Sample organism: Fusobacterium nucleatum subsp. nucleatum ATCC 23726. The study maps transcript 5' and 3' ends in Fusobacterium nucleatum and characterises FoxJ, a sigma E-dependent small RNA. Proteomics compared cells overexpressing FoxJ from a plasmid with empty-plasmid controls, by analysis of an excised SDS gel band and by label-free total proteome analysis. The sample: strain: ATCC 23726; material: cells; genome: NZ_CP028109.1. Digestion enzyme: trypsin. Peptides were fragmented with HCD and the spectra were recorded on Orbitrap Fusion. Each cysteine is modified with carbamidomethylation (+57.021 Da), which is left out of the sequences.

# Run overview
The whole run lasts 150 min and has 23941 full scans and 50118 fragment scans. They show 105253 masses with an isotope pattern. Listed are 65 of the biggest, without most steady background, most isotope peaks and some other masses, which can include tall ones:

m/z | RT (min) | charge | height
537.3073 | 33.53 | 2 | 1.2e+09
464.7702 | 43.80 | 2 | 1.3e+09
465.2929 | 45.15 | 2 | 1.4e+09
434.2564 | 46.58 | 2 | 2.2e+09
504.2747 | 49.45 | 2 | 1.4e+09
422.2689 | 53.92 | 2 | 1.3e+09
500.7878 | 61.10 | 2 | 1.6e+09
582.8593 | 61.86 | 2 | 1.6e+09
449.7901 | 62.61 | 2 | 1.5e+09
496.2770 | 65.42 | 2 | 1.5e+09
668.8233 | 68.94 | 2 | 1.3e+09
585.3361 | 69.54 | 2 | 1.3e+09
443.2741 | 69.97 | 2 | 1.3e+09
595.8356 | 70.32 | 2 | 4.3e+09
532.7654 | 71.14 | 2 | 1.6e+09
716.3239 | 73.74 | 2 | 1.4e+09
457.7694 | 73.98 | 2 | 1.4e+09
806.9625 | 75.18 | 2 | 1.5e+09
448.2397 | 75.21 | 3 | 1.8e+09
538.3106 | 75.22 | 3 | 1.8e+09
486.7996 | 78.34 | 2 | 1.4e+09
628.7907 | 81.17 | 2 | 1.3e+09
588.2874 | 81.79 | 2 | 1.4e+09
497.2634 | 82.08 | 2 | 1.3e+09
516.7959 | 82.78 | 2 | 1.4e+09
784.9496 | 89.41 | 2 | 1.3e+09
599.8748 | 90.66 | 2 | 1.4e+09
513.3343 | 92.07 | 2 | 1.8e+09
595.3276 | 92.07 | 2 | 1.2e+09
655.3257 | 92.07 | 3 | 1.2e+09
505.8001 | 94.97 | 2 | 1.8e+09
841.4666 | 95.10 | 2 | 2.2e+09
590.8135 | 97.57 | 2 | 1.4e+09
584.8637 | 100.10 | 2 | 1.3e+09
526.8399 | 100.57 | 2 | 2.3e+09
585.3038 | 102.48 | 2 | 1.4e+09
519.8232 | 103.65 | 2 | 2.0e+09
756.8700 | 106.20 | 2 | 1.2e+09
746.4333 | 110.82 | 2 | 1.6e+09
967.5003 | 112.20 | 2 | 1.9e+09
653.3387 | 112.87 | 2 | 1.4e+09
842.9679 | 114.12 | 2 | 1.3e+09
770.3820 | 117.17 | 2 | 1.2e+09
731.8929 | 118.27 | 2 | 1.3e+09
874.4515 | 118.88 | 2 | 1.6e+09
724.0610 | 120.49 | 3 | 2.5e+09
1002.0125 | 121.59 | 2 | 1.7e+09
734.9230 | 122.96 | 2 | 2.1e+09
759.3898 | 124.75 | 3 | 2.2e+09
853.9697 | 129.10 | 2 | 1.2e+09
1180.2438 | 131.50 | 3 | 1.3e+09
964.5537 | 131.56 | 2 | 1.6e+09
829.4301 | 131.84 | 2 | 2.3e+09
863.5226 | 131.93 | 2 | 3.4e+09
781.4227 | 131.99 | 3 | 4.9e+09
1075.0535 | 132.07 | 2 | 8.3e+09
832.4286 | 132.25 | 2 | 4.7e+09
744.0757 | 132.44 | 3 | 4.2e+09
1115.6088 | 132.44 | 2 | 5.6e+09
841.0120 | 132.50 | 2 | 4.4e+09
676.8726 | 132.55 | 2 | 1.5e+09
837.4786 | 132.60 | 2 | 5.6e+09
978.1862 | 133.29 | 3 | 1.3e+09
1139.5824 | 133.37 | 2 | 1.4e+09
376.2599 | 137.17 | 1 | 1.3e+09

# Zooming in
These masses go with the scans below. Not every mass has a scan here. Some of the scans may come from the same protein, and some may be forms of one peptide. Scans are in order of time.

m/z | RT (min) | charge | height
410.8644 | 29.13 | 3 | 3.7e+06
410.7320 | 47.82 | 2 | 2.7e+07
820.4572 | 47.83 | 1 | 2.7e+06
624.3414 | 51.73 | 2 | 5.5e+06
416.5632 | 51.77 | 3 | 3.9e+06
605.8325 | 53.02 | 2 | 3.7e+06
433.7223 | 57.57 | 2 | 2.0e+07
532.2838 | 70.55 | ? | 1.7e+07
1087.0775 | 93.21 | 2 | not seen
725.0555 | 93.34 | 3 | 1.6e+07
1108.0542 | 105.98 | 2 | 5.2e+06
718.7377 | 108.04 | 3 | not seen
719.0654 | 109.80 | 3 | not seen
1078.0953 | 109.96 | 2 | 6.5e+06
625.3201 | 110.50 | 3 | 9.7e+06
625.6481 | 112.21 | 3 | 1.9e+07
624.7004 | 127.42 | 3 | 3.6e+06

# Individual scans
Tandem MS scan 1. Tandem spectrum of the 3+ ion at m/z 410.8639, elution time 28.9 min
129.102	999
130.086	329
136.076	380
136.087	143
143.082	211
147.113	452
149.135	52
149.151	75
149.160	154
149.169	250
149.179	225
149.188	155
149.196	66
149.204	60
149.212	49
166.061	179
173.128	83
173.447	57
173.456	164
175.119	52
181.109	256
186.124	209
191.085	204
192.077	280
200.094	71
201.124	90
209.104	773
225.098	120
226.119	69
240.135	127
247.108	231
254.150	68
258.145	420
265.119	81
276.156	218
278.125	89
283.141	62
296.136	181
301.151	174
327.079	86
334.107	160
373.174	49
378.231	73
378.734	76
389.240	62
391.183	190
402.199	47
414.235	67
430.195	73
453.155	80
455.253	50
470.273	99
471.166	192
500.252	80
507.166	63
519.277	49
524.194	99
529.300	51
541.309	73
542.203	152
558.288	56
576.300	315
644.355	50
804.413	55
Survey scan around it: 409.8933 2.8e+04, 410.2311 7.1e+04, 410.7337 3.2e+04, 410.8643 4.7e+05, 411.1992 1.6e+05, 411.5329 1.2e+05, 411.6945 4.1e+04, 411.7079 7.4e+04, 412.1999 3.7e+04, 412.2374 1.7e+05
Interpreted peaks: 129.102 is y1-H2O+ | 130.086 is y1-NH3+ | 147.113 is y1+ | 181.109 is a2+ | 209.104 is b2+ | 258.145 is y2-H2O+ | 276.156 is y2+ | 278.125 is b3-H2O+ | 296.136 is b3+ | 301.151 is internal-GKD | 334.107 is internal-SMD | 373.174 is y3-H2O+ | 391.183 is y3+ | 414.235 is internal-DIGK | 430.195 is internal-GKDE | 471.166 is internal-HSMD | 519.277 is y4+ | 524.194 is b5-H2O+ | 542.203 is b5+ | 558.288 is y5-H2O+ | 576.300 is y5+ | 804.413 is y7+
Top hit: AHSMDIGKDEK (confidence 0.99)
From: DUF4198 domain-containing protein (HMPREF0397_1623, D5REI8)

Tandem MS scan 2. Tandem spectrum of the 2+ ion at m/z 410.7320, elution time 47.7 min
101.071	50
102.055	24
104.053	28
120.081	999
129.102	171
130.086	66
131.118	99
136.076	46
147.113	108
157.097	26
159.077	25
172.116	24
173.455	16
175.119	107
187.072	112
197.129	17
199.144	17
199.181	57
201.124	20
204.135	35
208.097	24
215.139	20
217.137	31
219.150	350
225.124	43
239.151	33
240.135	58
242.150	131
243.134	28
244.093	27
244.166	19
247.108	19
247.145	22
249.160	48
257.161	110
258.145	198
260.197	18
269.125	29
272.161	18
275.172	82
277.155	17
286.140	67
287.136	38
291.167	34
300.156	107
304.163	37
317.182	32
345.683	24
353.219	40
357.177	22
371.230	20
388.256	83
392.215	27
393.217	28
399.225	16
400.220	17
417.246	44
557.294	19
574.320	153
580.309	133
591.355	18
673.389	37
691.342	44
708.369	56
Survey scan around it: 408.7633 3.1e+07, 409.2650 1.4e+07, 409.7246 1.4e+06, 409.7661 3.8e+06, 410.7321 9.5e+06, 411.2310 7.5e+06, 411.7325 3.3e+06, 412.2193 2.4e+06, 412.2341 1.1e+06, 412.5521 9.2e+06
Interpreted peaks: 101.071 is imm. Q | 102.055 is imm. E | 120.081 is imm. F | 129.102 is y1-H2O+ | 130.086 is y1-NH3+ | 147.113 is y1+ | 157.097 is internal-VG | 159.077 is internal-GE-CO | 187.072 is internal-GE | 215.139 is internal-EL-CO | 219.150 is a2+ | 225.124 is internal-EL-H2O | 242.150 is internal-LQ | 243.134 is internal-EL | 247.145 is b2+ | 257.161 is y2-H2O+ | 258.145 is y2-NH3+ | 275.172 is y2+ | 286.140 is internal-VGE | 300.156 is internal-GEL | 304.163 is b3+ | 371.230 is y3-NH3+ | 388.256 is y3+ | 399.225 is internal-VGEL | 557.294 is y5-NH3+ | 574.320 is y5+ | 673.389 is y6+
Top hit: FVGELQK (confidence 0.99)
From: DUF4198 domain-containing protein (HMPREF0397_1623, D5REI8)

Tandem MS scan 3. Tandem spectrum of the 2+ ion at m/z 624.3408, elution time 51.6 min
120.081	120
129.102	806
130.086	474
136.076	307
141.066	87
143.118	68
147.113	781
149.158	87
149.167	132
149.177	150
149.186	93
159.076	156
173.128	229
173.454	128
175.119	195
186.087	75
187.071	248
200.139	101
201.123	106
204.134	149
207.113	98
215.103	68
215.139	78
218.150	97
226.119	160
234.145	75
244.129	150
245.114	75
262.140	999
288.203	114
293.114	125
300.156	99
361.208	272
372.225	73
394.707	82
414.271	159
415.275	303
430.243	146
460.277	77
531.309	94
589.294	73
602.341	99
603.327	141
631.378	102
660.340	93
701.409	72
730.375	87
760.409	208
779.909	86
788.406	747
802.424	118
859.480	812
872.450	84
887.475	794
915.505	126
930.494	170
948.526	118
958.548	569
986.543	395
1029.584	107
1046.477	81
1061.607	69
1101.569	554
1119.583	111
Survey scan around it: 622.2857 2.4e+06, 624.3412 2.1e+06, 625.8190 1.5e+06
Interpreted peaks: 120.081 is imm. F | 129.102 is y1-H2O+ | 130.086 is y1-NH3+ | 147.113 is y1+ | 159.076 is a2+ | 186.087 is internal-GQ | 187.071 is b2+ | 215.103 is internal-VD | 244.129 is y2-H2O+ | 245.114 is y2-NH3+ | 262.140 is y2+ | 300.156 is b3+ | 361.208 is y3+ | 394.707 is b7++ | 460.277 is y4+ | 531.309 is y9++ | 603.327 is b5+ | 760.409 is a7+ | 788.406 is b7+ | 859.480 is a8+ | 887.475 is b8+ | 948.526 is y8+ | 958.548 is a9+ | 986.543 is b9+ | 1061.607 is y9+ | 1101.569 is b10+
Top hit: GEIFRGQVVDK (confidence 0.99)
From: DUF4198 domain-containing protein (HMPREF0397_1623, D5REI8)

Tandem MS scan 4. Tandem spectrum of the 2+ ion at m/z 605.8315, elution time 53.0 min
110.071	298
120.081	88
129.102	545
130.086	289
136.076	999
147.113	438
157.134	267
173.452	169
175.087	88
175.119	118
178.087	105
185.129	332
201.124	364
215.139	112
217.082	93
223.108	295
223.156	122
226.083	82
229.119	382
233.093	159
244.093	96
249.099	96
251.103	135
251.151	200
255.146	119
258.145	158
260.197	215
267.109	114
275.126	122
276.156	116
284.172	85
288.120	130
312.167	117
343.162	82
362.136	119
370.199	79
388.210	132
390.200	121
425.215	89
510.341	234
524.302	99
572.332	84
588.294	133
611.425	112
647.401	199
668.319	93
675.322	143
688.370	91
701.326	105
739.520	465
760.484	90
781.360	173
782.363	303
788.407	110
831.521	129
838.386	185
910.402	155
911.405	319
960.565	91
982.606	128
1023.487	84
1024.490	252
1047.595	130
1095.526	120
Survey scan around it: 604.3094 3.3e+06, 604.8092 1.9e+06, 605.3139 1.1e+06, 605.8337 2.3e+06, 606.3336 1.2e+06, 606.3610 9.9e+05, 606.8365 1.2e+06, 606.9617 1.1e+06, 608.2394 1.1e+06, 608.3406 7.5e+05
Interpreted peaks: 110.071 is imm. H | 129.102 is y1-H2O+ | 130.086 is y1-NH3+ | 136.076 is imm. Y | 147.113 is y1+ | 223.108 is a2+ | 233.093 is b2-H2O+ | 251.103 is b2+ | 260.197 is y2+ | 288.120 is internal-SEA | 362.136 is b3-H2O+ | 388.210 is internal-LHH | 510.341 is y4+ | 524.302 is y9++ | 647.401 is y5+ | 701.326 is b6+ | 760.484 is y6+ | 831.521 is y7+ | 838.386 is b7+ | 960.565 is y8+ | 1047.595 is y9+
Top hit: YSEALHHILK (confidence 0.99)
From: Putative HAD hydrolase, TIGR01457 family (HMPREF0397_1464, D5RE29)
Another precursor seems to contribute: LALENNQYSR (2+, m/z 604.30): 175.119 is y1+ | 185.129 is b2+ | 425.215 is y3+ | 781.360 is y6+ | 910.402 is y7+ | 1023.487 is y8+

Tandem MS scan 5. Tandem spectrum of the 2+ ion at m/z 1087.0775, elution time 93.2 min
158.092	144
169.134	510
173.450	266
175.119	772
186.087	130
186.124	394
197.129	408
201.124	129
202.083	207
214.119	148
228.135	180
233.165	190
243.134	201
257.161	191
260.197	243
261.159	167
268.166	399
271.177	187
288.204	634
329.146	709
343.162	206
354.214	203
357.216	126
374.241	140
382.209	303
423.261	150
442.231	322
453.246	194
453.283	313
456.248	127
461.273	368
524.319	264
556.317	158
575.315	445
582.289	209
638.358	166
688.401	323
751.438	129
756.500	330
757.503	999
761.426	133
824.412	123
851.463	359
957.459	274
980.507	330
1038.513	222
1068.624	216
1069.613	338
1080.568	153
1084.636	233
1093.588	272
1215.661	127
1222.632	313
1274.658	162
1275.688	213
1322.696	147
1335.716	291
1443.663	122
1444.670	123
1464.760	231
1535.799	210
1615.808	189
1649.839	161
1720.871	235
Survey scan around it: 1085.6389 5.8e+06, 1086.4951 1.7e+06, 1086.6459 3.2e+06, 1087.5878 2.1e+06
Interpreted peaks: 257.161 is b3+ | 260.197 is y2+ | 268.166 is internal-PVA | 354.214 is b4+ | 357.216 is y3-NH3+ | 374.241 is y3+ | 382.209 is internal-PVAN | 453.246 is internal-PVANA | 453.283 is b5+ | 461.273 is y4+ | 524.319 is b6+ | 575.315 is y5+ | 582.289 is internal-PVANAE | 638.358 is b7+ | 688.401 is y6+ | 851.463 is y7+ | 980.507 is y8+ | 1080.568 is b11+ | 1093.588 is y9+ | 1222.632 is y10+ | 1322.696 is b13+ | 1335.716 is y11+ | 1464.760 is y12+ | 1535.799 is y13+ | 1649.839 is y14+ | 1720.871 is y15+
Top hit: AGKPVANAEIEIEYLNSNIK (confidence 0.99)
From: DUF4198 domain-containing protein (HMPREF0397_1623, D5REI8)

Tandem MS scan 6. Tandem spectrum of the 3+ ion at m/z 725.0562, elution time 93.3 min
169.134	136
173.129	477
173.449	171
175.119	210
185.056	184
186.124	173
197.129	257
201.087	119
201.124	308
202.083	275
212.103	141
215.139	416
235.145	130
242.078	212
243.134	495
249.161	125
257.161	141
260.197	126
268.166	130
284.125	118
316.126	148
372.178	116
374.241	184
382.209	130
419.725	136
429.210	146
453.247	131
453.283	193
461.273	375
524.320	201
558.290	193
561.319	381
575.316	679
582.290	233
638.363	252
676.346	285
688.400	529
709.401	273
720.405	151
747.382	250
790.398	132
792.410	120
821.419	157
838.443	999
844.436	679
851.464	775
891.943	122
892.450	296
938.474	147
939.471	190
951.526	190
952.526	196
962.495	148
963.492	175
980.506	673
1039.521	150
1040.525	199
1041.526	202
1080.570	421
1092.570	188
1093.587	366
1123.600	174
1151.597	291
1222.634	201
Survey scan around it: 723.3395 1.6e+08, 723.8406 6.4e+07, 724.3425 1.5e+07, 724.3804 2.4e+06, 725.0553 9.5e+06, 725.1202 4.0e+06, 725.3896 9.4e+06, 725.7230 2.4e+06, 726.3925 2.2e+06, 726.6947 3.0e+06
Same neutral mass as scan 5, in a different charge state and at about the same time. Shared peaks include scan 5's y3+, y4+, y5+, y6+, y7+, y8+, y9+ and y10+.
Interpreted peaks: 169.134 is internal-PV-CO | 186.124 is internal-GK | 197.129 is internal-PV | 201.087 is internal-AE | 202.083 is internal-NS | 215.139 is internal-EI-CO | 243.134 is internal-EI | 257.161 is b3+ | 260.197 is y2+ | 268.166 is internal-PVA | 316.126 is internal-NSN | 372.178 is internal-EIE | 374.241 is y3+ | 382.209 is internal-PVAN | 419.725 is b9++ | 429.210 is internal-LNSN | 453.247 is internal-PVANA | 453.283 is b5+ | 461.273 is y4+ | 524.320 is b6+ | 558.290 is y5-NH3+ | 575.316 is y5+ | 582.290 is internal-PVANAE | 638.363 is b7+ | 688.400 is y6+ | 709.401 is b8+ | 821.419 is b9-NH3+ | 838.443 is b9+ | 851.464 is y7+ | 891.943 is b17-NH3++ | 951.526 is b10+ | 952.526 is b10+ isotope | 962.495 is y8-H2O+ | 963.492 is y8-H2O+ isotope | 980.506 is y8+ | 1080.570 is b11+ | 1093.587 is y9+ | 1222.634 is y10+
Top hit: AGKPVANAEIEIEYLNSNIK (confidence 0.99)
From: DUF4198 domain-containing protein (HMPREF0397_1623, D5REI8)

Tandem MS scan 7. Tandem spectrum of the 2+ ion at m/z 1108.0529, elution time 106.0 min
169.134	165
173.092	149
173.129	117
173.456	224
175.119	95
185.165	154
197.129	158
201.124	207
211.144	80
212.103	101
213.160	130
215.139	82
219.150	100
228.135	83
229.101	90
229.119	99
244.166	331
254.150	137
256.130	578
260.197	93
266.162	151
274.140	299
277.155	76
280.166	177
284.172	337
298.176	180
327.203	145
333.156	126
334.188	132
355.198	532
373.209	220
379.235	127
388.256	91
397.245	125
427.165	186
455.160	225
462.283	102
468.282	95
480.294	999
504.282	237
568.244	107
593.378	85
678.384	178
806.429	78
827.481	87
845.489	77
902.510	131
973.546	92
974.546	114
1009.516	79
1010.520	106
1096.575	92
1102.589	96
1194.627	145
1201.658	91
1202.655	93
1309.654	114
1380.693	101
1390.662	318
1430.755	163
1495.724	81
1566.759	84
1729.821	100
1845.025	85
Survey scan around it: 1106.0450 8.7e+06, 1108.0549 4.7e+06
Interpreted peaks: 173.092 is b2+ | 256.130 is b3-H2O+ | 266.162 is y2-H2O+ | 274.140 is b3+ | 284.172 is y2+ | 334.188 is internal-PVH | 355.198 is b4-H2O+ | 373.209 is b4+ | 462.283 is y4-H2O+ | 468.282 is b5-H2O+ | 480.294 is y4+ | 593.378 is y5+ | 827.481 is y7+ | 974.546 is y8+ | 1194.627 is y10+ | 1309.654 is y11+ | 1380.693 is y12+ | 1495.724 is y13+ | 1566.759 is y14+ | 1729.821 is y15+
Top hit: TATVIYADAN(+0.98)GYFSFIPVHK (confidence 0.99)
From: DUF4198 domain-containing protein (HMPREF0397_1623, D5REI8)

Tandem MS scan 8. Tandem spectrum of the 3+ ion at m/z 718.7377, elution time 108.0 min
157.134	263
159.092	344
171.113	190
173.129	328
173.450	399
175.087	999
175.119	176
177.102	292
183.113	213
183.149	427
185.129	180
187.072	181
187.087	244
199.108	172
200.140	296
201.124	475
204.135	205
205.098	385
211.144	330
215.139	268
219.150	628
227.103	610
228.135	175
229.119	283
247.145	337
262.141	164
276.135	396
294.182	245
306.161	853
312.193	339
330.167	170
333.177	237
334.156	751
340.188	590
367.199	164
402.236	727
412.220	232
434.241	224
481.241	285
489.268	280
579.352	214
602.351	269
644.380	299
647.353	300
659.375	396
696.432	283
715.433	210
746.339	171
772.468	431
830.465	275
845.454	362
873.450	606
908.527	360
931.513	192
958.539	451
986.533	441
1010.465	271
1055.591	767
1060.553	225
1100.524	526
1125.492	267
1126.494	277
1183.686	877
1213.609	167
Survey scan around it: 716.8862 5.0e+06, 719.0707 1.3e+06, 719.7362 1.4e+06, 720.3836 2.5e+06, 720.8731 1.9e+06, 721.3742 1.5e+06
Interpreted peaks: 159.092 is imm. W | 434.241 is y3+ | 644.380 is y5+ | 647.353 is b6+ | 845.454 is y7+ | 873.450 is b8+ | 958.539 is y8+ | 986.533 is b9+ | 1055.591 is y9+
Top hit: KLANGYPEIIPLSNPITWK (confidence 0.90)
From: DUF4198 domain-containing protein (HMPREF0397_1623, D5REI8)

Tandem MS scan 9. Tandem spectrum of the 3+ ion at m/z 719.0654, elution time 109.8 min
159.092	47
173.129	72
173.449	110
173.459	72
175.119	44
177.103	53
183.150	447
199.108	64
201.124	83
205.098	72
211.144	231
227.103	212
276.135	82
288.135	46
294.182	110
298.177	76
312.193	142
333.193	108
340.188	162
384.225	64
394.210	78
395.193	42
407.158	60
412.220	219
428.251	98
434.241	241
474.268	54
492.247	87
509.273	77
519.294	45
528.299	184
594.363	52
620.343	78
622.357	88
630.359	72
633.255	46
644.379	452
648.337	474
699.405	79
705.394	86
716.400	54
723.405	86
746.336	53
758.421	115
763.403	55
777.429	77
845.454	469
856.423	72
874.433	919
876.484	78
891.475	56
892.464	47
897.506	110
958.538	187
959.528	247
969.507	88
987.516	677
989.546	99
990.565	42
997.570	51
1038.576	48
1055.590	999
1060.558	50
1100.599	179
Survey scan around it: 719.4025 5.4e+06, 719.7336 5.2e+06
Compared with scan 8, the neutral mass is about 0.98 Da heavier. Recurring here: that scan's y3+, y5+, y7+, y8+ and y9+. Shifted by that mass: scan 8's b6+ to 648.337, b8+ to 874.433, b9+ to 987.516.
Interpreted peaks: 159.092 is imm. W | 173.129 is internal-LS-CO | 183.150 is internal-IP-CO | 199.108 is internal-PE-CO | 201.124 is internal-LS | 211.144 is internal-IP | 227.103 is internal-PE | 288.135 is internal-TW | 294.182 is internal-PIT-H2O | 298.177 is internal-PLS | 312.193 is internal-PIT | 333.193 is y2+ | 340.188 is internal-PEI | 407.158 is internal-AN(+0.98)GY | 412.220 is internal-PLSN | 428.251 is b4+ | 434.241 is y3+ | 509.273 is internal-PLSNP | 519.294 is y9-H2O++ | 528.299 is y9++ | 620.343 is a6+ | 622.357 is internal-PLSNPI | 644.379 is y5+ | 648.337 is b6+ | 758.421 is y6+ | 845.454 is y7+ | 856.423 is b8-H2O+ | 874.433 is b8+ | 958.538 is y8+ | 959.528 is a9+ | 969.507 is b9-H2O+ | 987.516 is b9+ | 1055.590 is y9+ | 1100.599 is b10+
Top hit: KLAN(+0.98)GYPEIIPLSNPITWK (confidence 0.95)
From: DUF4198 domain-containing protein (HMPREF0397_1623, D5REI8)

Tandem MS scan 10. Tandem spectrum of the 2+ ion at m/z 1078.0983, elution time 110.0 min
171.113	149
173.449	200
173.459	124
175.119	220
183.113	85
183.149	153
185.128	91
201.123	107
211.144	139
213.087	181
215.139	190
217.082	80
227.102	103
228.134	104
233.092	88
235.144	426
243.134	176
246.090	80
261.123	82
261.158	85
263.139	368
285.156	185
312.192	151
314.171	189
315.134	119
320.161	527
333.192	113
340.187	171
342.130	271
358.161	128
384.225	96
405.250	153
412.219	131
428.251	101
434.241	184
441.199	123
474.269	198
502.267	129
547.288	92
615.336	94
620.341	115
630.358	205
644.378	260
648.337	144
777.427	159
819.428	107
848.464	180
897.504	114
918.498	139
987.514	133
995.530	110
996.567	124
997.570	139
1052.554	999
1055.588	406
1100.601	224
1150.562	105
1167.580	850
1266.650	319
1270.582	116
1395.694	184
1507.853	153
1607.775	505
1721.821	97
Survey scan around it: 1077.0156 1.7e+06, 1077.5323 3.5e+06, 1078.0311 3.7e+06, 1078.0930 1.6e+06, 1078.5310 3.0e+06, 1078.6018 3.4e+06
Same neutral mass as scan 9, at another charge and at about the same time. The peaks in common include scan 9's b4+, b6+, b9+, b10+, y2+, y3+, y5+ and y9+.
Interpreted peaks: 333.192 is y2+ | 428.251 is b4+ | 434.241 is y3+ | 620.341 is a6+ | 644.378 is y5+ | 648.337 is b6+ | 987.514 is b9+ | 1055.588 is y9+ | 1100.601 is b10+ | 1507.853 is y13+
Top hit: KLAN(+0.98)GYPEIIPLSNPITWK (confidence 0.80)
From: DUF4198 domain-containing protein (HMPREF0397_1623, D5REI8), if the peptide is right

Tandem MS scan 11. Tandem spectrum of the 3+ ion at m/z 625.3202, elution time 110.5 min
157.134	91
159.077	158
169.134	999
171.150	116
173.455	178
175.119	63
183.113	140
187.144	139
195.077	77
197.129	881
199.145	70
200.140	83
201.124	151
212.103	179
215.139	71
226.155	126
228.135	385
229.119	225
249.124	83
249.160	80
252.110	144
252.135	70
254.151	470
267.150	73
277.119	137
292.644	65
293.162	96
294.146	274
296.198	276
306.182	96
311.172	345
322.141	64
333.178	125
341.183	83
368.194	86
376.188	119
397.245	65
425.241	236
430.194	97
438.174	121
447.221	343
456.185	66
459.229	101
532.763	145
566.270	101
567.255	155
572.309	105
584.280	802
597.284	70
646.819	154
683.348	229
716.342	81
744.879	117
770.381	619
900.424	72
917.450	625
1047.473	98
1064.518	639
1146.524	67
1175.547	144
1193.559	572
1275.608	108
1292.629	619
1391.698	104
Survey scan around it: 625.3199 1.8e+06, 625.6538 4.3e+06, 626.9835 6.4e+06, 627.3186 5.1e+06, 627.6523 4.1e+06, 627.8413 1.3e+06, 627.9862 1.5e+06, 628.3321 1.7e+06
Interpreted peaks: 159.077 is b2+ | 169.134 is internal-PV-CO | 171.150 is internal-VV-CO | 187.144 is internal-TI-CO | 197.129 is internal-PV | 199.145 is internal-VV | 200.140 is internal-IN-CO | 201.124 is internal-VE-CO | 212.103 is internal-NP | 215.139 is internal-TI | 228.135 is internal-IN | 229.119 is internal-VE | 249.124 is internal-EF-CO | 252.110 is internal-HN | 254.151 is b3-H2O+ | 277.119 is internal-EF | 292.644 is y5++ | 296.198 is internal-PVV | 311.172 is internal-NPV | 333.178 is y3+ | 368.194 is b4-H2O+ | 376.188 is internal-VEF | 425.241 is internal-PVVE | 430.194 is y4-NH3+ | 438.174 is internal-HNGE | 447.221 is y4+ | 459.229 is y8++ | 532.763 is y9++ | 566.270 is y5-H2O+ | 567.255 is y5-NH3+ | 572.309 is internal-PVVEF | 584.280 is y5+ | 597.284 is y10++ | 646.819 is y11++ | 683.348 is y6+ | 744.879 is y13++ | 770.381 is y7+ | 900.424 is y8-NH3+ | 917.450 is y8+ | 1064.518 is y9+ | 1175.547 is y10-H2O+ | 1193.559 is y10+ | 1275.608 is y11-NH3+ | 1292.629 is y11+ | 1391.698 is y12+
Top hit: GTINPVVEFFSVHNGEK (confidence 0.99)
From: DUF4198 domain-containing protein (HMPREF0397_1623, D5REI8)

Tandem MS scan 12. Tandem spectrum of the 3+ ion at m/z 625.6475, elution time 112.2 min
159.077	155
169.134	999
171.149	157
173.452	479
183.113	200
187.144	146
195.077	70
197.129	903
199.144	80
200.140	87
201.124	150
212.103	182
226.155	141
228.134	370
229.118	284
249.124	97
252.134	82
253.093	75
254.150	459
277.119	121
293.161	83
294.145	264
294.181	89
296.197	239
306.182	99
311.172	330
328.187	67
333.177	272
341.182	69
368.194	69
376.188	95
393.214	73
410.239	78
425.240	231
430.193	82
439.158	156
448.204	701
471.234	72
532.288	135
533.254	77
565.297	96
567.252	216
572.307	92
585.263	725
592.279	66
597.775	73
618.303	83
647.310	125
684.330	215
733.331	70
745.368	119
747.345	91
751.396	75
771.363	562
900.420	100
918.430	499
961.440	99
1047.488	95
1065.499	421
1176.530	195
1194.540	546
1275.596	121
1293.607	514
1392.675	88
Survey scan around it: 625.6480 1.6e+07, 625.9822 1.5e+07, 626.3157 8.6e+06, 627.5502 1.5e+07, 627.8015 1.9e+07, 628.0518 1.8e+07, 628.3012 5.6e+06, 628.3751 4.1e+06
Compared with scan 11, this peptide measures about 0.98 Da heavier. The peaks in common include scan 11's b2+ and y3+. Shifted by that mass: that scan's y4+ to 448.204, y5+ to 585.263, y6+ to 684.330, y7+ to 771.363, y8+ to 918.430.
Interpreted peaks: 159.077 is b2+ | 169.134 is internal-PV-CO | 171.149 is internal-VV-CO | 197.129 is internal-PV | 199.144 is internal-VV | 200.140 is internal-IN-CO | 201.124 is internal-VE-CO | 212.103 is internal-NP | 228.134 is internal-IN | 229.118 is internal-VE | 249.124 is internal-EF-CO | 253.093 is internal-HN(+0.98) | 254.150 is b3-H2O+ | 277.119 is internal-EF | 296.197 is internal-PVV | 311.172 is internal-NPV | 328.187 is internal-VVE | 333.177 is y3+ | 368.194 is b4-H2O+ | 376.188 is internal-VEF | 410.239 is internal-NPVV | 425.240 is internal-PVVE | 430.193 is y4-H2O+ | 439.158 is internal-HN(+0.98)GE | 448.204 is y4+ | 471.234 is internal-FSVH | 533.254 is y9++ | 565.297 is b6-NH3+ | 567.252 is y5-H2O+ | 572.307 is internal-PVVEF | 585.263 is y5+ | 597.775 is y10++ | 647.310 is y11++ | 684.330 is y6+ | 745.368 is y13++ | 771.363 is y7+ | 900.420 is y8-H2O+ | 918.430 is y8+ | 1047.488 is y9-H2O+ | 1065.499 is y9+ | 1176.530 is y10-H2O+ | 1194.540 is y10+ | 1275.596 is y11-H2O+ | 1293.607 is y11+ | 1392.675 is y12+
Top hit: GTINPVVEFFSVHN(+0.98)GEK (confidence 0.99)
From: DUF4198 domain-containing protein (HMPREF0397_1623, D5REI8)

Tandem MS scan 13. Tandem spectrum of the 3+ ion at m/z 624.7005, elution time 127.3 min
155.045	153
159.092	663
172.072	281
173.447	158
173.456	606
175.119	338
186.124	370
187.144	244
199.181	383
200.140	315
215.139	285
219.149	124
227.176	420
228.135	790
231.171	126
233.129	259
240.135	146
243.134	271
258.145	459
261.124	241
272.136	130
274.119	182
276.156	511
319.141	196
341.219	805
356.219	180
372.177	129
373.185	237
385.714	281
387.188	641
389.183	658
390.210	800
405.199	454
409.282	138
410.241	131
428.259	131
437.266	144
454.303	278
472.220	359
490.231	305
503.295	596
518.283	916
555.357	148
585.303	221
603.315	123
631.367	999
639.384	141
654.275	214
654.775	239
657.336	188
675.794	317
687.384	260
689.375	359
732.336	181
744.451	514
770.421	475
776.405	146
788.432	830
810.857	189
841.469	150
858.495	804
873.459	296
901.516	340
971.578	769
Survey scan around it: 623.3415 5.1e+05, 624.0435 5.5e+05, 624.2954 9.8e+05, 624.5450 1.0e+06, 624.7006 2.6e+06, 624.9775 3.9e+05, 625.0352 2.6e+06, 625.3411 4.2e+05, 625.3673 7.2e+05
Interpreted peaks: 258.145 is y2-H2O+ | 276.156 is y2+ | 341.219 is internal-ILN | 356.219 is internal-LLE | 372.177 is internal-LEE | 385.714 is b7-H2O++ | 387.188 is y3-H2O+ | 389.183 is internal-PYQ | 405.199 is y3+ | 454.303 is internal-ILNI | 490.231 is internal-PYQT | 518.283 is y4+ | 603.315 is internal-PYQTI | 631.367 is y5+ | 687.384 is b6+ | 744.451 is y6+ | 770.421 is b7-H2O+ | 788.432 is b7+ | 841.469 is y7-NH3+ | 858.495 is y7+ | 901.516 is b8+ | 971.578 is y8+
Top hit: IGKPYQTILNILLEEK (confidence 0.99)
From: Putative HAD hydrolase, TIGR01457 family (HMPREF0397_1464, D5RE29)

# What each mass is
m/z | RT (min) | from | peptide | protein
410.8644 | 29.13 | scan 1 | AHSMDIGKDEK | DUF4198 domain-containing protein (D5REI8)
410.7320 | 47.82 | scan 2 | FVGELQK | DUF4198 domain-containing protein (D5REI8)
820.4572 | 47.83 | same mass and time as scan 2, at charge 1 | FVGELQK | DUF4198 domain-containing protein (D5REI8)
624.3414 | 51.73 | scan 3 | GEIFRGQVVDK | DUF4198 domain-containing protein (D5REI8)
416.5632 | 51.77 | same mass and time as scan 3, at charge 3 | GEIFRGQVVDK | DUF4198 domain-containing protein (D5REI8)
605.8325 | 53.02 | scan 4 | YSEALHHILK | Putative HAD hydrolase, TIGR01457 family (D5RE29)
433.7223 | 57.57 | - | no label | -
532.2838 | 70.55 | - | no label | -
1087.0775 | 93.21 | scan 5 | AGKPVANAEIEIEYLNSNIK | DUF4198 domain-containing protein (D5REI8)
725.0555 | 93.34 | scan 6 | AGKPVANAEIEIEYLNSNIK | DUF4198 domain-containing protein (D5REI8)
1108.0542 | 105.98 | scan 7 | TATVIYADAN(+0.98)GYFSFIPVHK | DUF4198 domain-containing protein (D5REI8)
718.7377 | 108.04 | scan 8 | KLANGYPEIIPLSNPITWK | DUF4198 domain-containing protein (D5REI8)
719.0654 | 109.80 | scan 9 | KLAN(+0.98)GYPEIIPLSNPITWK | DUF4198 domain-containing protein (D5REI8)
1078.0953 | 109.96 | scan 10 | KLAN(+0.98)GYPEIIPLSNPITWK (uncertain) | DUF4198 domain-containing protein (D5REI8), if the peptide is right
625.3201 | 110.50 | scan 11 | GTINPVVEFFSVHNGEK | DUF4198 domain-containing protein (D5REI8)
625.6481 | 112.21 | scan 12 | GTINPVVEFFSVHN(+0.98)GEK | DUF4198 domain-containing protein (D5REI8)
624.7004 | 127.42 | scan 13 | IGKPYQTILNILLEEK | Putative HAD hydrolase, TIGR01457 family (D5RE29)

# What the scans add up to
- Scans 1, 2, 3, 5, 6, 7, 8, 9, 11 and 12: 7 peptides of DUF4198 domain-containing protein (HMPREF0397_1623, D5REI8). These scans cover residues 54-81, 157-206, 210-216 and 219-238 of its 270 residues. Scan 10 may belong here too.
- Scans 4 and 13: 2 peptides of Putative HAD hydrolase, TIGR01457 family (HMPREF0397_1464, D5RE29). These scans cover residues 127-136 and 177-192 of its 252 residues.